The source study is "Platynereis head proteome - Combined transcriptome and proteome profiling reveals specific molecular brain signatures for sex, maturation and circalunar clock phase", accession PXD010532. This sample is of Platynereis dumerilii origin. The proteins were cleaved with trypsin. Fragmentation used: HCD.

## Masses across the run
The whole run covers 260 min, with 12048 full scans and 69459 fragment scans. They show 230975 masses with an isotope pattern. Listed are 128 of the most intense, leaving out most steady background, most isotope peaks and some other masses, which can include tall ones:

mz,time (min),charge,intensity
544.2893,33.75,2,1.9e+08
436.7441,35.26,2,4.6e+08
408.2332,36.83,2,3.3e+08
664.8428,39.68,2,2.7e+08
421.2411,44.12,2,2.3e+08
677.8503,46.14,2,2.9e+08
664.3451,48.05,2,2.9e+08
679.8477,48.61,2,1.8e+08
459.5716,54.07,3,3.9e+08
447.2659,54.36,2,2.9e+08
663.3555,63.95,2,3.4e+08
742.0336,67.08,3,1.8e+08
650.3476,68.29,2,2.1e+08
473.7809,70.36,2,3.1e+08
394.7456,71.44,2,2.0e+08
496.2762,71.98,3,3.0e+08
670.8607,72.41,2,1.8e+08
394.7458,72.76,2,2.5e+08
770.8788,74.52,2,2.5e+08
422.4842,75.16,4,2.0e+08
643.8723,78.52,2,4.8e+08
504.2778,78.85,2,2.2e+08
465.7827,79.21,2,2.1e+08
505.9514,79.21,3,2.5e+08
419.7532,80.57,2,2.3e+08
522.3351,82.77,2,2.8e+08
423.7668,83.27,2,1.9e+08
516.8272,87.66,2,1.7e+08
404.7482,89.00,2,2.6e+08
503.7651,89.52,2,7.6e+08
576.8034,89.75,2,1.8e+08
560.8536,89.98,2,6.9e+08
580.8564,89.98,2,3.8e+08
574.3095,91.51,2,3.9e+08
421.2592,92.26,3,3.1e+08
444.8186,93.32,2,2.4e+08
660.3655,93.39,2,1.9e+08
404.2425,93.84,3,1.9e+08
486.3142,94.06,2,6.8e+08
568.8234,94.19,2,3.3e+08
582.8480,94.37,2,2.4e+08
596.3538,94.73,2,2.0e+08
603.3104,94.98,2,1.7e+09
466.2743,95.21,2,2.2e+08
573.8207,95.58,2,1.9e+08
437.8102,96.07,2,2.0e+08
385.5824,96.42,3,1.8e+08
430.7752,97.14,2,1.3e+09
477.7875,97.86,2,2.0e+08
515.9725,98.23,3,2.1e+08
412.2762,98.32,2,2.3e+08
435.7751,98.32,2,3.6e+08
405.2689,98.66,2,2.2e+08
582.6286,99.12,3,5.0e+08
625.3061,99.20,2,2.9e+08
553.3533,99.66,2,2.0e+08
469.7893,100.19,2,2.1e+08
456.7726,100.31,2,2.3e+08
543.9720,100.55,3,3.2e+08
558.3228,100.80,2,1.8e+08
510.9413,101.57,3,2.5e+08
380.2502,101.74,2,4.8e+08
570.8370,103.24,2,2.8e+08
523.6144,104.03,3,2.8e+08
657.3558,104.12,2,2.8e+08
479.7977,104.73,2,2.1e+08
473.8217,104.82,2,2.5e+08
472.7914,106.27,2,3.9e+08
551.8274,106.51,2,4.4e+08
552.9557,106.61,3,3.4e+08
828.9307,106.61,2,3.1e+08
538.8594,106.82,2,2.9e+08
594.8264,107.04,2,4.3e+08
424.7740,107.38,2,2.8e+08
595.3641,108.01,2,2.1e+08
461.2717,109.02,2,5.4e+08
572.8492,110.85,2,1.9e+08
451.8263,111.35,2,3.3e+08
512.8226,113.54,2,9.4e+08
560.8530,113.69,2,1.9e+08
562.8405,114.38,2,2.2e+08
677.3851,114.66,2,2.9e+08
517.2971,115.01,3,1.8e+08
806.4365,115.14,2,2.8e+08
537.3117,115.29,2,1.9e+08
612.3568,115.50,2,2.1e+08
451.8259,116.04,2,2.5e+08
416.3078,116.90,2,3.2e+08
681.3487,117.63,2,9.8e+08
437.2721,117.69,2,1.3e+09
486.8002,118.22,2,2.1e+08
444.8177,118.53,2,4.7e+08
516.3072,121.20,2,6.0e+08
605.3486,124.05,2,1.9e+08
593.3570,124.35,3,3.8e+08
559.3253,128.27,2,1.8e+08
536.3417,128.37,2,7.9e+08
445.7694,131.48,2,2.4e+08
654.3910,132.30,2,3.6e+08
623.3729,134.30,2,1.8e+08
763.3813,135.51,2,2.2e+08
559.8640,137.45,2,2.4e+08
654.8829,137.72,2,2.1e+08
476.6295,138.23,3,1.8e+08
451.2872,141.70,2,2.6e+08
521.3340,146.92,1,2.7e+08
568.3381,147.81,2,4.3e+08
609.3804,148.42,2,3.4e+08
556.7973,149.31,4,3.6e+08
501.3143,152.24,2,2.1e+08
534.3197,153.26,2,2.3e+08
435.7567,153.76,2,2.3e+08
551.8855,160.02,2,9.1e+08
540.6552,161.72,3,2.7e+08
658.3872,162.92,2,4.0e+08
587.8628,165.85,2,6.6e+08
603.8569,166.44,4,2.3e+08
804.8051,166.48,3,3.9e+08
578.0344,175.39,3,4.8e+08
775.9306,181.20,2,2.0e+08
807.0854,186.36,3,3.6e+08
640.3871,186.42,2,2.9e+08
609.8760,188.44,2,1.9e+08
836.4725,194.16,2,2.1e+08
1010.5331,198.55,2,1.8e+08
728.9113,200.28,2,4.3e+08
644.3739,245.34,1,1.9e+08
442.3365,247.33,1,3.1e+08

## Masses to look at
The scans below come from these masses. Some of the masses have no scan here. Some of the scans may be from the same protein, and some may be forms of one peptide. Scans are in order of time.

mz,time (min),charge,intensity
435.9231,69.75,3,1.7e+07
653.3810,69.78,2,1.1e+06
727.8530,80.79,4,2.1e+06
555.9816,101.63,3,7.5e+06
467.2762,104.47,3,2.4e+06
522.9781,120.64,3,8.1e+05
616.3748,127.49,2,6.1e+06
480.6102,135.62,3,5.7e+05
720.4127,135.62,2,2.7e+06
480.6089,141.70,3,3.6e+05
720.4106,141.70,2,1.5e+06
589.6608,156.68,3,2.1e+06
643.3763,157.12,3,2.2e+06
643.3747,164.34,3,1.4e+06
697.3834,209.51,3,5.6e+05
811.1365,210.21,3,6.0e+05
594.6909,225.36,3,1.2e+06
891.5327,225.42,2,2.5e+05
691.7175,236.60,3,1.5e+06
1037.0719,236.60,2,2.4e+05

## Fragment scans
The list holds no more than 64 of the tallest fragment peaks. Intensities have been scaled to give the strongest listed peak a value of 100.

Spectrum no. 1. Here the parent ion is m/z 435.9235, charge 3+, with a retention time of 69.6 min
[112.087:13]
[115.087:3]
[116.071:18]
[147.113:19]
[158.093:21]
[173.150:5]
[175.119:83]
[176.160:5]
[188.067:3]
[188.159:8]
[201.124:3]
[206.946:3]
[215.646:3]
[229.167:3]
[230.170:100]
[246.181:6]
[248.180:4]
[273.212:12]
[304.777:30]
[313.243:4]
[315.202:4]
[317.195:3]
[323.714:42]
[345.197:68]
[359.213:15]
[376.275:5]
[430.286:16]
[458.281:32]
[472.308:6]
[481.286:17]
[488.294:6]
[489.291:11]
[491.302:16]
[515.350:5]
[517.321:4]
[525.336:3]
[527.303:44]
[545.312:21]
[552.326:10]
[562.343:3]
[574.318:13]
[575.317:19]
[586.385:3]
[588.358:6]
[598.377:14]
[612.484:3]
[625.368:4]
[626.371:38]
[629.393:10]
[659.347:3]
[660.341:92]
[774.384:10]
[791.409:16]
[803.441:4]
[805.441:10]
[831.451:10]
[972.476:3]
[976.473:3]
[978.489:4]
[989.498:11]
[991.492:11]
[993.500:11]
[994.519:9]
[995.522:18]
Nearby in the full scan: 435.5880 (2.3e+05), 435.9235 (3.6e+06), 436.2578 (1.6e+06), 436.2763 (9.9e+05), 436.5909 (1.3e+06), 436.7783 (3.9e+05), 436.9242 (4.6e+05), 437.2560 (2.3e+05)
Shortlist:
1. [TMT6plex]-DISDNK[TMT6plex]R (95%)
What each peak is: {"175.119": "y1", "323.714": "y3 2+", "481.286": "y6 2+", "345.197": "b1", "458.281": "b2", "545.312": "b3", "660.341": "b4", "774.384": "b5", "158.093": "y1-NH3", "515.350": "y2-NH3", "629.393": "y3-NH3", "315.202": "y3-NH3 2+", "831.451": "y5-NH3", "527.303": "b3-H2O", "430.286": "a2", "517.321": "a3", "201.124": "IS internal", "472.308": "NK[TMT6plex] internal", "112.087": "immonium R-NH3", "230.170": "tag ion"}

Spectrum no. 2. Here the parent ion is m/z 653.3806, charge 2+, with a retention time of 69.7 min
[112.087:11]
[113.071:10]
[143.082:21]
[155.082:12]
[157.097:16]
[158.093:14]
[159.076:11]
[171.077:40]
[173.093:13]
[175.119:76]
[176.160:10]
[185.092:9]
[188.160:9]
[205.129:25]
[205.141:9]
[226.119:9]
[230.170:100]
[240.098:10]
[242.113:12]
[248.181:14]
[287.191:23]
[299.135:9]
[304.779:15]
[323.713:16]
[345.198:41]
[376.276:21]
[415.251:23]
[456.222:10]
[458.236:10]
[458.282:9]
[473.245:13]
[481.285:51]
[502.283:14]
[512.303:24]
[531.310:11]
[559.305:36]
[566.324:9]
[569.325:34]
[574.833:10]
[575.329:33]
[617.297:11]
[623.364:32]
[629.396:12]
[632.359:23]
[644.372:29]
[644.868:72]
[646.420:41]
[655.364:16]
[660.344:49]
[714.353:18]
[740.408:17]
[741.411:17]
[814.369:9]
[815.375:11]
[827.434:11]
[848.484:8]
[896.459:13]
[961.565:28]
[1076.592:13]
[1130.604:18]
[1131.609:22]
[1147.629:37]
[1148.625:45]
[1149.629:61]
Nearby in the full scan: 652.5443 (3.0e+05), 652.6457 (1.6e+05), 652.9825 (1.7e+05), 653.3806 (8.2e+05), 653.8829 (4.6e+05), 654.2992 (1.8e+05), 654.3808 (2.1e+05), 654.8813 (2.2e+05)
The same neutral mass as scan 1, in a different charge state and at about the same time. The peaks in common include scan 1's b1, b2, b4, y1 and y6 2+.
Shortlist:
1. [TMT6plex]-DISDNK[TMT6plex]R (60%)
2. something else (40%)
What each peak is: {"175.119": "y1", "646.420": "y3", "848.484": "y5", "961.565": "y6", "481.285": "y6 2+", "345.198": "b1", "458.282": "b2", "660.344": "b4", "566.324": "b6 2+", "158.093": "y1-NH3", "629.396": "y3-NH3", "644.372": "prec-H2O 2+", "644.868": "prec-NH3 2+", "112.087": "immonium R-NH3", "230.170": "tag ion"}

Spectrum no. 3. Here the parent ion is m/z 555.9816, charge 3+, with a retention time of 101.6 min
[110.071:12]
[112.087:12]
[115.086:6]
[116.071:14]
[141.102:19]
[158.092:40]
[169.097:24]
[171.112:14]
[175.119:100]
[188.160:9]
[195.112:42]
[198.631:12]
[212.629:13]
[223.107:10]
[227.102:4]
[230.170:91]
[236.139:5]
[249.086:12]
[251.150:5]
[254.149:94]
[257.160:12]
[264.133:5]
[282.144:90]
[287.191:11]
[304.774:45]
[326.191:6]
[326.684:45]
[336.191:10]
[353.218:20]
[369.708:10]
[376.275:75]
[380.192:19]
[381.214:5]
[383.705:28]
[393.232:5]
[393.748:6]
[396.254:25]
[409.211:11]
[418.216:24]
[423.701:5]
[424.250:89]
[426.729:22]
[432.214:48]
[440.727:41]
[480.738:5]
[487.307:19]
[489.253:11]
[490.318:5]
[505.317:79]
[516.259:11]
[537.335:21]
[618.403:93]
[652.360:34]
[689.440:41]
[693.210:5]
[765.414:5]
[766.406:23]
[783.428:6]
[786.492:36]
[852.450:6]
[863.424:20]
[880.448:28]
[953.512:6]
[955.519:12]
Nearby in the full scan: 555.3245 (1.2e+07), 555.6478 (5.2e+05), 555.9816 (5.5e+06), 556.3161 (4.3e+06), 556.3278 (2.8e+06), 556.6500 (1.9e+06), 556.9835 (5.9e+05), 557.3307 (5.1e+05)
Shortlist:
1. [TMT6plex]-GHLDNNPALEK[TMT6plex] (99%)
What each peak is: {"376.275": "y1", "505.317": "y2", "618.403": "y3", "689.440": "y4", "786.492": "y5", "393.748": "y5 2+", "287.191": "b1", "424.250": "b2", "212.629": "b2 2+", "537.335": "b3", "652.360": "b4", "326.684": "b4 2+", "766.406": "b5", "383.705": "b5 2+", "880.448": "b6", "440.727": "b6 2+", "489.253": "b7 2+", "487.307": "y2-H2O", "863.424": "b6-NH3", "432.214": "b6-NH3 2+", "480.738": "b7-NH3 2+", "516.259": "b8-NH3 2+", "396.254": "a2", "852.450": "a6", "141.102": "PA-CO internal", "169.097": "PA internal", "251.150": "HL internal", "110.071": "immonium H", "230.170": "tag ion"}

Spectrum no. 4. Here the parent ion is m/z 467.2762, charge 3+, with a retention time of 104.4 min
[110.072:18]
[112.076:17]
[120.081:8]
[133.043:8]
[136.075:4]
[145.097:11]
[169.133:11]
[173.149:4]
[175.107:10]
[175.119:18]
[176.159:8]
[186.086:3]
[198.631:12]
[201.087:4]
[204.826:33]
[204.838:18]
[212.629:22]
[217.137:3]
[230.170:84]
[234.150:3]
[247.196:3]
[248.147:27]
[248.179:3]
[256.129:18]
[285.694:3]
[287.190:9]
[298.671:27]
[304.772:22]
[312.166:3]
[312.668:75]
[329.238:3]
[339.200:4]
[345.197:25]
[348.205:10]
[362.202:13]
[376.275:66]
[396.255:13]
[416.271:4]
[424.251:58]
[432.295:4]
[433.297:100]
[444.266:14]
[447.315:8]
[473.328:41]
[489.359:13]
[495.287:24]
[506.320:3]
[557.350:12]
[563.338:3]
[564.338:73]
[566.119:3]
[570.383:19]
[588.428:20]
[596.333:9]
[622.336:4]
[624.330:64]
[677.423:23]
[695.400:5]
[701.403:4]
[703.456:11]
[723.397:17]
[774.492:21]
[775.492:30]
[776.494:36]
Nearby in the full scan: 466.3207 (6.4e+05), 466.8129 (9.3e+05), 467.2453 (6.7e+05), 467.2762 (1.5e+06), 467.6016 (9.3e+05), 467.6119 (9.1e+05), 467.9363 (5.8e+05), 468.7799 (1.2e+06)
Shortlist:
1. [TMT6plex]-GHAEVLMGK[TMT6plex] (99%)
What each peak is: {"376.275": "y1", "433.297": "y2", "564.338": "y3", "677.423": "y4", "776.494": "y5", "287.190": "b1", "424.251": "b2", "212.629": "b2 2+", "495.287": "b3", "248.147": "b3 2+", "624.330": "b4", "312.668": "b4 2+", "723.397": "b5", "362.202": "b5 2+", "416.271": "y2-NH3", "444.266": "y6-H2O 2+", "396.255": "a2", "596.333": "a4", "695.400": "a5", "201.087": "AE internal", "110.072": "immonium H", "230.170": "tag ion"}

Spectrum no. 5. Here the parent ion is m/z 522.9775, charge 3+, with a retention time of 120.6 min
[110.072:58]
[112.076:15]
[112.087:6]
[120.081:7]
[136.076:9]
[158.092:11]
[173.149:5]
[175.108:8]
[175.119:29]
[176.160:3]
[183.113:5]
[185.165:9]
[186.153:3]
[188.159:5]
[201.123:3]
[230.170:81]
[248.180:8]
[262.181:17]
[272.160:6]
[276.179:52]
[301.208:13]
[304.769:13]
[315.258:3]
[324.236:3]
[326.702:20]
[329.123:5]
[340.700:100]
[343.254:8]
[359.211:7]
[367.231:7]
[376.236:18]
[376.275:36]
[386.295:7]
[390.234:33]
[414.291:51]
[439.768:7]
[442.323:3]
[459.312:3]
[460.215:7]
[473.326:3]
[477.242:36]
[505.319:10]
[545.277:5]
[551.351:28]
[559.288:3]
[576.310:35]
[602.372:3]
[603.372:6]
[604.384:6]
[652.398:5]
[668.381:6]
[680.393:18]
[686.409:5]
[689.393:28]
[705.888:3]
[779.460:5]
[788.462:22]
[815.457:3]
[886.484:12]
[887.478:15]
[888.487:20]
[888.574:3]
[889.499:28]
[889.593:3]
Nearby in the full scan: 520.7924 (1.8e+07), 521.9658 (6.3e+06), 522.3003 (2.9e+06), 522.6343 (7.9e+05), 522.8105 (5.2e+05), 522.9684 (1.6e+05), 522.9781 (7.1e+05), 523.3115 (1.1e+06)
Shortlist:
1. [TMT6plex]-AIHDIVLVGGSTR (99%)
What each peak is: {"175.119": "y1", "477.242": "y5", "576.310": "y6", "689.393": "y7", "788.462": "y8", "301.208": "b1", "414.291": "b2", "551.351": "b3", "276.179": "b3 2+", "779.460": "b5", "390.234": "b5 2+", "439.768": "b6 2+", "158.092": "y1-NH3", "460.215": "y5-NH3", "559.288": "y6-NH3", "386.295": "a2", "110.072": "immonium H", "112.087": "immonium R-NH3", "230.170": "tag ion"}

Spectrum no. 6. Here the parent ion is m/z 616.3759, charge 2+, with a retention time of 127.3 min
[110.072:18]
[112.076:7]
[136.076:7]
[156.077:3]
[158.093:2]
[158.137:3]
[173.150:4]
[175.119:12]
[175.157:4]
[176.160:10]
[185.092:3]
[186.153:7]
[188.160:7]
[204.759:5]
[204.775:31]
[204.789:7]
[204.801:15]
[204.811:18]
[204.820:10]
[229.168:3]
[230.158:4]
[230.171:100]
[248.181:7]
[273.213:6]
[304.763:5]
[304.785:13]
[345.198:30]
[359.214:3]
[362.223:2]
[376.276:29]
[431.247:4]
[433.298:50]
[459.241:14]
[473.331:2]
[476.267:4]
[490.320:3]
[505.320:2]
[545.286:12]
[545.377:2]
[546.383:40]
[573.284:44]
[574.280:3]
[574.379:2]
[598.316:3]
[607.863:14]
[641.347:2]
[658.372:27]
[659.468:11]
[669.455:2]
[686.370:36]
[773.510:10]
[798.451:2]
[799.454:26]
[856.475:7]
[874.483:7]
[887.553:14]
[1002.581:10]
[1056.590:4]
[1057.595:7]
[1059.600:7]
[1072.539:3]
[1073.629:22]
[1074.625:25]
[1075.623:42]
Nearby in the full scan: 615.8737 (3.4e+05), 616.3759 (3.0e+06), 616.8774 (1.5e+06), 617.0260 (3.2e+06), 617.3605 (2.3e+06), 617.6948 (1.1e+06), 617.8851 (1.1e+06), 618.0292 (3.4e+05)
Shortlist:
1. [TMT6plex]-DNNILGK[TMT6plex] (99%)
What each peak is: {"376.276": "y1", "433.298": "y2", "546.383": "y3", "659.468": "y4", "773.510": "y5", "887.553": "y6", "345.198": "b1", "459.241": "b2", "573.284": "b3", "686.370": "b4", "799.454": "b5", "856.475": "b6", "431.247": "a2", "545.286": "a3", "658.372": "a4", "607.863": "prec-NH3 2+", "230.171": "tag ion"}

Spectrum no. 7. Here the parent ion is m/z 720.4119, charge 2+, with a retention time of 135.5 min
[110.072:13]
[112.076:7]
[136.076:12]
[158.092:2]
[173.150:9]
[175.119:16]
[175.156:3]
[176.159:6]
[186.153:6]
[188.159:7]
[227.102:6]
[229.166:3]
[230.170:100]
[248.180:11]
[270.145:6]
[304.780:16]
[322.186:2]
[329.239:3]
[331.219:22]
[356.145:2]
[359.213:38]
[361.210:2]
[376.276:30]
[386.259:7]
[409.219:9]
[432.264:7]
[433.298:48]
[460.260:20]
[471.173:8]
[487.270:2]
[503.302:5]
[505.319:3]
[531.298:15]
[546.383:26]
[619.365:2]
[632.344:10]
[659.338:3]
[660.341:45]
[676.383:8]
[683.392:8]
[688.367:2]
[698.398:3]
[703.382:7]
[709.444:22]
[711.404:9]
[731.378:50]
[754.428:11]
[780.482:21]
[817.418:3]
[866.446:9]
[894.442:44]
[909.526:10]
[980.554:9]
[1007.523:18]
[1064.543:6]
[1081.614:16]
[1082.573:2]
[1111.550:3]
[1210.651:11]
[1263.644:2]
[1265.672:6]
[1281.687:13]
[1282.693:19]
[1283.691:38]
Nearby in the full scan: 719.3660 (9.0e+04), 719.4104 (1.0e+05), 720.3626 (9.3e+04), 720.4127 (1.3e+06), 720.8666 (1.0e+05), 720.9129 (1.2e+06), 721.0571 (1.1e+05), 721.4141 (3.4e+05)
Shortlist:
1. [TMT6plex]-ETAEAYIGK[TMT6plex] (99%)
What each peak is: {"376.276": "y1", "433.298": "y2", "546.383": "y3", "709.444": "y4", "780.482": "y5", "909.526": "y6", "980.554": "y7", "1081.614": "y8", "359.213": "b1", "460.260": "b2", "531.298": "b3", "660.341": "b4", "731.378": "b5", "894.442": "b6", "1007.523": "b7", "1064.543": "b8", "331.219": "a1", "432.264": "a2", "503.302": "a3", "632.344": "a4", "703.382": "a5", "866.446": "a6", "711.404": "prec-H2O 2+", "136.076": "immonium Y", "230.170": "tag ion"}

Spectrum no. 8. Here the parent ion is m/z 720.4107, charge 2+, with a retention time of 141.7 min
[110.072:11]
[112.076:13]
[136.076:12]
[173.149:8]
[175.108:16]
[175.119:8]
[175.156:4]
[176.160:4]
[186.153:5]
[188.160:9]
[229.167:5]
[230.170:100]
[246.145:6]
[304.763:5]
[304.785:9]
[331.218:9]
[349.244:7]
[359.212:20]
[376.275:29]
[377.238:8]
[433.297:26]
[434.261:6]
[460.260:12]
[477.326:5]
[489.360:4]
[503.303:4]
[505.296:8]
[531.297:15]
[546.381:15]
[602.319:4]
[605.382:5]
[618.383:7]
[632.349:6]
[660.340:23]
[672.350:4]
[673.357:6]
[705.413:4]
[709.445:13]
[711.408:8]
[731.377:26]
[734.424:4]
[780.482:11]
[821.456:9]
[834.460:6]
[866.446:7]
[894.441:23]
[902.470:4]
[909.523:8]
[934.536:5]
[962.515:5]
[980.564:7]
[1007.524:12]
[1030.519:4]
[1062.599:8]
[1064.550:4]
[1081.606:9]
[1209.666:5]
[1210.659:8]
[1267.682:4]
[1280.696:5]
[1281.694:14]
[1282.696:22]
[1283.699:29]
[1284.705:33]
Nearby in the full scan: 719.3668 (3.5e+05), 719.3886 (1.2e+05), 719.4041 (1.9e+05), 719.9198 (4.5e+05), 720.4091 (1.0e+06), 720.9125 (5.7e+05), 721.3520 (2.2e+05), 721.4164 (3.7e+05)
Same precursor as scan 7, but 6 min later. The peaks in common include scan 7's y1, y2, y3, y4, y5, y6, y7 and y8.
Shortlist:
1. [TMT6plex]-ETAEAYIGK[TMT6plex] (99%)
What each peak is: {"376.275": "y1", "433.297": "y2", "546.381": "y3", "709.445": "y4", "780.482": "y5", "909.523": "y6", "980.564": "y7", "1081.606": "y8", "359.212": "b1", "460.260": "b2", "531.297": "b3", "660.340": "b4", "731.377": "b5", "894.441": "b6", "1007.524": "b7", "1064.550": "b8", "331.218": "a1", "503.303": "a3", "632.349": "a4", "866.446": "a6", "711.408": "prec-H2O 2+", "136.076": "immonium Y", "230.170": "tag ion"}

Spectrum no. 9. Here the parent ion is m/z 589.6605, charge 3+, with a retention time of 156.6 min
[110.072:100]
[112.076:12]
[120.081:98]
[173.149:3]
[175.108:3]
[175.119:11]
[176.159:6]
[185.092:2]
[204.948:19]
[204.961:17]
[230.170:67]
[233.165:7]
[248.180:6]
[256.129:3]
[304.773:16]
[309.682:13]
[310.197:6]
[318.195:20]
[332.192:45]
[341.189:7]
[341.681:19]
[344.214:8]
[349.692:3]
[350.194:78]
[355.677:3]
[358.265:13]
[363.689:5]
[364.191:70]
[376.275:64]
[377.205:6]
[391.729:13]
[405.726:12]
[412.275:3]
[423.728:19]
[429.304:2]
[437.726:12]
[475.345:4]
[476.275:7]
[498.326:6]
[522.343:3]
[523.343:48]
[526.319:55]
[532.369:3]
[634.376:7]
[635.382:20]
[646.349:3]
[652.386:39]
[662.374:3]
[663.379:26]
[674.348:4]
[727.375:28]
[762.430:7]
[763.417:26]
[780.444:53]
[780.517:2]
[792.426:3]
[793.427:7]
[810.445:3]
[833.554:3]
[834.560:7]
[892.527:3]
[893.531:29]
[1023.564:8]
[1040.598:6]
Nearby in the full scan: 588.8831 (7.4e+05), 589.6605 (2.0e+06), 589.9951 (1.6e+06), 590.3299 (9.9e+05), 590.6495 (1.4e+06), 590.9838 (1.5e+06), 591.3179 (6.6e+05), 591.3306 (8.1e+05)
Shortlist:
1. [TMT6plex]-M[Oxidation]VNHFIQEFK[TMT6plex] (99%)
What each peak is: {"376.275": "y1", "523.343": "y2", "652.386": "y3", "780.444": "y4", "893.531": "y5", "1040.598": "y6", "646.349": "y8 2+", "377.205": "b1", "476.275": "b2", "727.375": "b4", "364.191": "b4 2+", "437.726": "b5 2+", "358.265": "y1-H2O", "634.376": "y3-H2O", "762.430": "y4-H2O", "763.417": "y4-NH3", "1023.564": "y6-NH3", "412.275": "b2-CH4SO", "526.319": "b3-CH4SO", "663.379": "b4-CH4SO", "355.677": "b4-NH3 2+", "810.445": "b5-CH4SO", "110.072": "immonium H", "120.081": "immonium F", "230.170": "tag ion"}

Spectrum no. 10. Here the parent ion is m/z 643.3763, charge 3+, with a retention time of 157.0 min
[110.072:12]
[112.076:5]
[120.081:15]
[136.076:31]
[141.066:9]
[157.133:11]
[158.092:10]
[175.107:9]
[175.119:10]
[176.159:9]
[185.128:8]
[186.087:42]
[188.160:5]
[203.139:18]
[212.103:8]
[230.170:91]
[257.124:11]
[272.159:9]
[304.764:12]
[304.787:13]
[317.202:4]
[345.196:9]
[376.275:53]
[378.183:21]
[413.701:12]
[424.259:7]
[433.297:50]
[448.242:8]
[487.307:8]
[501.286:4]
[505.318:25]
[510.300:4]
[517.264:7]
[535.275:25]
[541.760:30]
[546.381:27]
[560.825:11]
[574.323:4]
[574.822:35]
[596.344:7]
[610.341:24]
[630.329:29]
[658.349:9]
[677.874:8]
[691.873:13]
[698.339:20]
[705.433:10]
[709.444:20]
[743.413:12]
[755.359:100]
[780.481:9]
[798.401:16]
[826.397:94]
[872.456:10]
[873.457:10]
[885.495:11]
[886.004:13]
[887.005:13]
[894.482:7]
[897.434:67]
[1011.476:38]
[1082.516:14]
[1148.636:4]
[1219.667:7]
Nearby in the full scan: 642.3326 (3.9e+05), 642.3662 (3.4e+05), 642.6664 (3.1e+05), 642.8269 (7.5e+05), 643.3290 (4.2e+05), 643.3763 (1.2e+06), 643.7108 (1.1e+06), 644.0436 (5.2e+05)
Compared with scan 7, the neutral mass is about 488.30 Da heavier. Recurring here: that scan's y1, y2, y3, y4 and y5. Shifted by that mass: scan 7's b4 to 1148.636 (b6 here), b5 to 1219.667 (b7 here).
Shortlist:
1. [TMT6plex]-MK[TMT6plex]ETAEAYIGK[TMT6plex] (99%)
What each peak is: {"376.275": "y1", "433.297": "y2", "546.381": "y3", "709.444": "y4", "780.481": "y5", "424.259": "b3 2+", "510.300": "b5 2+", "1148.636": "b6", "574.822": "b6 2+", "1219.667": "b7", "610.341": "b7 2+", "691.873": "b8 2+", "136.076": "immonium Y", "230.170": "tag ion"}

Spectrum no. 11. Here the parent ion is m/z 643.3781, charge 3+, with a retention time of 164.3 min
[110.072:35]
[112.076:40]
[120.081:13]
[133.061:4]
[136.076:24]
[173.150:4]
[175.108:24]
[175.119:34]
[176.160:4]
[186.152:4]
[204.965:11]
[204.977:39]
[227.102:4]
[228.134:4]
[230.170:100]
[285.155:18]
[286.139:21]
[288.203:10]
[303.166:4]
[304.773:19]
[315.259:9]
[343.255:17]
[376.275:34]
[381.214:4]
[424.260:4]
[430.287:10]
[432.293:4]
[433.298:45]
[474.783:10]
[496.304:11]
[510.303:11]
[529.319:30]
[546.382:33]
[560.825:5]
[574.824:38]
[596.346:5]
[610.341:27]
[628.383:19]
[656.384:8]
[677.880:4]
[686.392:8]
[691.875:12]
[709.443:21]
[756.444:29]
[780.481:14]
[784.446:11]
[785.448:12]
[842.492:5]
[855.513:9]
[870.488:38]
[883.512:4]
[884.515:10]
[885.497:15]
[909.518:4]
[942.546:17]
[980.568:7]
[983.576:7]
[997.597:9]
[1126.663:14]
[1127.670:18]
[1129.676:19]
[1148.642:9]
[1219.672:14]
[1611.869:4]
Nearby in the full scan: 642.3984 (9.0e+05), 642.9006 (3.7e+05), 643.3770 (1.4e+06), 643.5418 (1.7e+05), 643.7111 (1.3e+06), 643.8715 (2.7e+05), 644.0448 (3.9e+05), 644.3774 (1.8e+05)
The same precursor as scan 10, but 7 min later. Shared peaks include that scan's b7, b7 2+, b8 2+, y1, y2, y3, y4 and y5.
Shortlist:
1. [TMT6plex]-MK[TMT6plex]ETAEAYIGK[TMT6plex] (99%)
What each peak is: {"376.275": "y1", "433.298": "y2", "546.382": "y3", "709.443": "y4", "780.481": "y5", "909.518": "y6", "980.568": "y7", "424.260": "b3 2+", "474.783": "b4 2+", "510.303": "b5 2+", "1148.642": "b6", "574.824": "b6 2+", "1219.672": "b7", "610.341": "b7 2+", "691.875": "b8 2+", "136.076": "immonium Y", "230.170": "tag ion"}

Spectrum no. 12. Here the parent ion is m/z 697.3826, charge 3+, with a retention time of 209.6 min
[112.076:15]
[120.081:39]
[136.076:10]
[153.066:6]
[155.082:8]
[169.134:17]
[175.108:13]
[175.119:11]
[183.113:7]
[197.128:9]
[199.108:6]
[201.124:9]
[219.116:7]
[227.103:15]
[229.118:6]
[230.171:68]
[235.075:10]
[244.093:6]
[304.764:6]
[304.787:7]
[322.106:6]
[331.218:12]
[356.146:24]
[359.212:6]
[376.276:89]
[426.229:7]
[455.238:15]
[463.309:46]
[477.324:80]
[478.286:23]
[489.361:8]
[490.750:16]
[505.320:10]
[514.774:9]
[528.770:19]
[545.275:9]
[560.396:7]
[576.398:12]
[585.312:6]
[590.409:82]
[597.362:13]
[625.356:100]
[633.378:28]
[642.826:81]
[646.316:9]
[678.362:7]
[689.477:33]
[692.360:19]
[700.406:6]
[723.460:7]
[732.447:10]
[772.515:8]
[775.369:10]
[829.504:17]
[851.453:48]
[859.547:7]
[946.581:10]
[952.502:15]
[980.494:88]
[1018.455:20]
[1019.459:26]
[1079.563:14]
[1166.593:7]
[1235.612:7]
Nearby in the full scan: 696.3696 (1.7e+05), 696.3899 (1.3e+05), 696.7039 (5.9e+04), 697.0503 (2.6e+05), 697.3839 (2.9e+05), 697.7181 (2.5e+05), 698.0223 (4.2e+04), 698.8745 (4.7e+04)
Shortlist:
1. [TMT6plex]-TFFPEEVSSM[Oxidation]VLTK[TMT6plex] picked at isotope +1 (99%)
What each peak is: {"376.276": "y1", "477.324": "y2", "590.409": "y3", "689.477": "y4", "331.218": "b1", "478.286": "b2", "625.356": "b3", "851.453": "b5", "980.494": "b6", "1079.563": "b7", "1166.593": "b8", "772.515": "y5-CH4SO", "859.547": "y6-CH4SO", "946.581": "y7-CH4SO", "1235.612": "b9-H2O", "597.362": "a3", "952.502": "a6", "199.108": "PE-CO internal", "201.124": "EV-CO internal", "227.103": "PE internal", "229.118": "EV internal", "235.075": "SM[Oxidation] internal", "322.106": "SSM[Oxidation] internal", "356.146": "PEE internal", "120.081": "immonium F", "230.171": "tag ion"}

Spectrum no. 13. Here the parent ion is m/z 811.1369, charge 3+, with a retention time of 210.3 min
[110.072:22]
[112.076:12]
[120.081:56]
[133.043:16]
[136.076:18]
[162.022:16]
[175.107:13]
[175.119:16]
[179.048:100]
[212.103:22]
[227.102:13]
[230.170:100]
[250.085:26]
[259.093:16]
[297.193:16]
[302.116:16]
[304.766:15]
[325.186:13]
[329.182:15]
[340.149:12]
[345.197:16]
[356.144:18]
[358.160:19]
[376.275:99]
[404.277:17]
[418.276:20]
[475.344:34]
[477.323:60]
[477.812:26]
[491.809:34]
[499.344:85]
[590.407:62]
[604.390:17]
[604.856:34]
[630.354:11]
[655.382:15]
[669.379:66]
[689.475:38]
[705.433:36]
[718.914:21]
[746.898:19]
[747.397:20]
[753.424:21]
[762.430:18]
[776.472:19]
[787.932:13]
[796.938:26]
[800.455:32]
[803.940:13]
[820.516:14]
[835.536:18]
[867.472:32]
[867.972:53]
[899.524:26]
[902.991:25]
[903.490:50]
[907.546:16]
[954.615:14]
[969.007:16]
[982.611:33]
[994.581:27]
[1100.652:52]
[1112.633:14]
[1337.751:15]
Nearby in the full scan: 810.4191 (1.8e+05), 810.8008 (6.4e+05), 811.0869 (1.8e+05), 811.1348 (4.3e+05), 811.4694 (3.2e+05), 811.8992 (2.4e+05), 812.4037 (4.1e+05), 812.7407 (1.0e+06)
Shortlist:
1. [TMT6plex]-K[TMT6plex]TFFPEEVSSMVLTK[TMT6plex] picked at isotope +1 (99%)
What each peak is: {"376.275": "y1", "477.323": "y2", "590.407": "y3", "689.475": "y4", "820.516": "y5", "907.546": "y6", "994.581": "y7", "835.536": "b3", "418.276": "b3 2+", "982.611": "b4", "491.809": "b4 2+", "604.856": "b6 2+", "1337.751": "b7", "669.379": "b7 2+", "718.914": "b8 2+", "762.430": "b9 2+", "753.424": "b9-H2O 2+", "796.938": "b10-H2O 2+", "954.615": "a4", "340.149": "EEV-H2O internal", "356.144": "PEE internal", "358.160": "EEV internal", "120.081": "immonium F", "230.170": "tag ion"}

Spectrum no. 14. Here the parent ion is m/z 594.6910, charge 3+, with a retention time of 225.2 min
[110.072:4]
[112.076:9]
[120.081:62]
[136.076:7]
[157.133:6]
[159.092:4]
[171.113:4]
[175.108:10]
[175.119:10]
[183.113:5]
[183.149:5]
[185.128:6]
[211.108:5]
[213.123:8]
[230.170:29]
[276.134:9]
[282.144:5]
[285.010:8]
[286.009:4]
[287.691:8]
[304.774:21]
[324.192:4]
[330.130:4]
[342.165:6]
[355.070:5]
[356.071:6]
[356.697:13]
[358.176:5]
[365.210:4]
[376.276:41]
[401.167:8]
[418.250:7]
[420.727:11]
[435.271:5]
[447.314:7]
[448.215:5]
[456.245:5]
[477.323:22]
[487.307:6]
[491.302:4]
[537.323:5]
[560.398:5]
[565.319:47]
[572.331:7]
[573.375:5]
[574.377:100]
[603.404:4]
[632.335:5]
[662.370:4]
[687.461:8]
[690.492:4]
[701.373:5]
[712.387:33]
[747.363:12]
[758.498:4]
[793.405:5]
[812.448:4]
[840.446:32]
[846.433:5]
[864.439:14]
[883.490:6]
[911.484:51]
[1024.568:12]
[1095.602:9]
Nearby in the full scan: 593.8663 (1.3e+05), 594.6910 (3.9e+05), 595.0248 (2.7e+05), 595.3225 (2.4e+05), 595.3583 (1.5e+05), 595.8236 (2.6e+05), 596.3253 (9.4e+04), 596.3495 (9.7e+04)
Shortlist:
1. [TMT6plex]-TSFFQALAIPTK[TMT6plex] (99%)
What each peak is: {"376.276": "y1", "477.323": "y2", "574.377": "y3", "287.691": "y3 2+", "687.461": "y4", "758.498": "y5", "418.250": "b2", "565.319": "b3", "712.387": "b4", "840.446": "b5", "911.484": "b6", "1024.568": "b7", "1095.602": "b8", "537.323": "a3", "812.448": "a5", "883.490": "a6", "157.133": "AL-CO internal", "185.128": "AL internal", "276.134": "FQ internal", "120.081": "immonium F", "230.170": "tag ion"}

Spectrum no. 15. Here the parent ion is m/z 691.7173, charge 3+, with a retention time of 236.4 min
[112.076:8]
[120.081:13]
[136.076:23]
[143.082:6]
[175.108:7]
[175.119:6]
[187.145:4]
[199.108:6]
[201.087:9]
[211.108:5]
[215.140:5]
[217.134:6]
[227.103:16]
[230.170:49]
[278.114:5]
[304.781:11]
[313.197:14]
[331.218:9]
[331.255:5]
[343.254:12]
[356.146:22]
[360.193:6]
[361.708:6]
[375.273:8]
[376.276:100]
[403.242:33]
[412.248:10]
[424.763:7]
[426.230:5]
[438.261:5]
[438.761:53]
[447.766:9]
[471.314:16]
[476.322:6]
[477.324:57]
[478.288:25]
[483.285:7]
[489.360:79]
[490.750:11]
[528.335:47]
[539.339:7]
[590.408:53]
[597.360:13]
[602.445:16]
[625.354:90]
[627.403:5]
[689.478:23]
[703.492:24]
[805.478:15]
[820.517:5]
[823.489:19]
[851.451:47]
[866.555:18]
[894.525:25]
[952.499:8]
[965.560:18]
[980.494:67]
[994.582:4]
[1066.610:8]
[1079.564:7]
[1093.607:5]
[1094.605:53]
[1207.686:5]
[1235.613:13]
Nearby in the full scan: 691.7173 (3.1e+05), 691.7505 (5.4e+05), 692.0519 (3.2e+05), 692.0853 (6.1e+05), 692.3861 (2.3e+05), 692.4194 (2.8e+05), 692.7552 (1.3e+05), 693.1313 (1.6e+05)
Shortlist:
1. [TMT6plex]-TFFPEEVSSMVLTK[TMT6plex] (99%)
What each peak is: {"376.276": "y1", "477.324": "y2", "590.408": "y3", "689.478": "y4", "820.517": "y5", "994.582": "y7", "331.218": "b1", "478.288": "b2", "625.354": "b3", "851.451": "b5", "980.494": "b6", "1079.564": "b7", "1235.613": "b9-H2O", "597.360": "a3", "952.499": "a6", "187.145": "LT-CO internal", "199.108": "PE-CO internal", "215.140": "LT internal", "227.103": "PE internal", "356.146": "PEE internal", "120.081": "immonium F", "230.170": "tag ion"}

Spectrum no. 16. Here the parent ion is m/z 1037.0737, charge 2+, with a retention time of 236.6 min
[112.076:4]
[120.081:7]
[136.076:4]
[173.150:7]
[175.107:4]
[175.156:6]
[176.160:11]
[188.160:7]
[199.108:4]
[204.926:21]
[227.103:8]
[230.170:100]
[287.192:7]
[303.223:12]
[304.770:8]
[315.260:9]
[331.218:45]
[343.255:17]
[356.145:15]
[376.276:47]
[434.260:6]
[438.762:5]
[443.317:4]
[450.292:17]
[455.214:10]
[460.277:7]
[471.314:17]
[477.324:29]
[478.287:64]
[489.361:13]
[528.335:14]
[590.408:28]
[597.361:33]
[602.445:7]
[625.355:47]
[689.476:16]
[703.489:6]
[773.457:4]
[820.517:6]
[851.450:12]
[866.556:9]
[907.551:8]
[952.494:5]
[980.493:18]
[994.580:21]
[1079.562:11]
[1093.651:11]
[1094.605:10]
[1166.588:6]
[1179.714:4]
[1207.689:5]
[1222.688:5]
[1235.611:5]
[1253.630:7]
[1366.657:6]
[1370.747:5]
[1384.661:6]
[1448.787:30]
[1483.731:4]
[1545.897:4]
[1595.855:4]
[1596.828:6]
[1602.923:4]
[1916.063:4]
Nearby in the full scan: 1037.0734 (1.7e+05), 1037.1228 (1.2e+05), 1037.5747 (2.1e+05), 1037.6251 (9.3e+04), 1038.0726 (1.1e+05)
Same neutral mass as scan 15, in a different charge state and at about the same time. Shared peaks include that scan's b6, b7, y1, y2, y3, y4, y5 and y7.
Shortlist:
1. [TMT6plex]-TFFPEEVSSMVLTK[TMT6plex] (99%)
What each peak is: {"376.276": "y1", "477.324": "y2", "590.408": "y3", "689.476": "y4", "820.517": "y5", "907.551": "y6", "994.580": "y7", "1093.651": "y8", "1222.688": "y9", "1448.787": "y11", "1595.855": "y12", "331.218": "b1", "478.287": "b2", "625.355": "b3", "851.450": "b5", "980.493": "b6", "1079.562": "b7", "1166.588": "b8", "1253.630": "b9", "1384.661": "b10", "1483.731": "b11", "1596.828": "b12", "460.277": "b2-H2O", "1235.611": "b9-H2O", "1366.657": "b10-H2O", "303.223": "a1", "450.292": "a2", "597.361": "a3", "952.494": "a6", "199.108": "PE-CO internal", "227.103": "PE internal", "356.145": "PEE internal", "455.214": "PEEV internal", "120.081": "immonium F", "230.170": "tag ion"}

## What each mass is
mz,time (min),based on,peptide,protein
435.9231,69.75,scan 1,[TMT6plex]-DISDNK[TMT6plex]R,Cytoplasmic heat shock 70 kDa protein (Q2N1C0)
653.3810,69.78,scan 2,[TMT6plex]-DISDNK[TMT6plex]R (uncertain),"Cytoplasmic heat shock 70 kDa protein (Q2N1C0), if the peptide is right"
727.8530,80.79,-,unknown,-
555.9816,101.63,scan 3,[TMT6plex]-GHLDNNPALEK[TMT6plex],Large ribosomal subunit protein uL10 (Q2N1B1)
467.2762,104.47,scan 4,[TMT6plex]-GHAEVLMGK[TMT6plex],Large ribosomal subunit protein uL10 (Q2N1B1)
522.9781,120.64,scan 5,[TMT6plex]-AIHDIVLVGGSTR,Cytoplasmic heat shock 70 kDa protein (Q2N1C0)
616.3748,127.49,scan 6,[TMT6plex]-DNNILGK[TMT6plex],Cytoplasmic heat shock 70 kDa protein (Q2N1C0)
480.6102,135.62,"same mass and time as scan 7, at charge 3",[TMT6plex]-ETAEAYIGK[TMT6plex],Cytoplasmic heat shock 70 kDa protein (Q2N1C0)
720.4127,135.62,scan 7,[TMT6plex]-ETAEAYIGK[TMT6plex],Cytoplasmic heat shock 70 kDa protein (Q2N1C0)
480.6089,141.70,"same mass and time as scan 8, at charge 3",[TMT6plex]-ETAEAYIGK[TMT6plex],Cytoplasmic heat shock 70 kDa protein (Q2N1C0)
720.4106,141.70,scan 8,[TMT6plex]-ETAEAYIGK[TMT6plex],Cytoplasmic heat shock 70 kDa protein (Q2N1C0)
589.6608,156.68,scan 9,[TMT6plex]-M[Oxidation]VNHFIQEFK[TMT6plex],Cytoplasmic heat shock 70 kDa protein (Q2N1C0)
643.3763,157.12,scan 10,[TMT6plex]-MK[TMT6plex]ETAEAYIGK[TMT6plex],Cytoplasmic heat shock 70 kDa protein (Q2N1C0)
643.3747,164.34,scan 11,[TMT6plex]-MK[TMT6plex]ETAEAYIGK[TMT6plex],Cytoplasmic heat shock 70 kDa protein (Q2N1C0)
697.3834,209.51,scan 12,[TMT6plex]-TFFPEEVSSM[Oxidation]VLTK[TMT6plex] picked at isotope +1,Cytoplasmic heat shock 70 kDa protein (Q2N1C0)
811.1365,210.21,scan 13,[TMT6plex]-K[TMT6plex]TFFPEEVSSMVLTK[TMT6plex] picked at isotope +1,Cytoplasmic heat shock 70 kDa protein (Q2N1C0)
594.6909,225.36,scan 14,[TMT6plex]-TSFFQALAIPTK[TMT6plex],Large ribosomal subunit protein uL10 (Q2N1B1)
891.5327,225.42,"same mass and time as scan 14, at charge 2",[TMT6plex]-TSFFQALAIPTK[TMT6plex],Large ribosomal subunit protein uL10 (Q2N1B1)
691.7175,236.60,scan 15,[TMT6plex]-TFFPEEVSSMVLTK[TMT6plex],Cytoplasmic heat shock 70 kDa protein (Q2N1C0)
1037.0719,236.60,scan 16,[TMT6plex]-TFFPEEVSSMVLTK[TMT6plex],Cytoplasmic heat shock 70 kDa protein (Q2N1C0)

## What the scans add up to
- Scans 1, 5, 6, 7, 8, 9, 10, 11, 12, 13, 15 and 16: 8 peptides of Cytoplasmic heat shock 70 kDa protein (Q2N1C0, Platynereis dumerilii). These scans cover residues 49-74, 174-183, 189-195, 267-279 and 389-395 of its 415 residues. Scan 2 may belong here too.
- Scans 3, 4 and 14: 3 peptides of Large ribosomal subunit protein uL10 (Q2N1B1, Platynereis dumerilii). These scans cover residues 13-21, 31-41 and 99-110 of its 273 residues.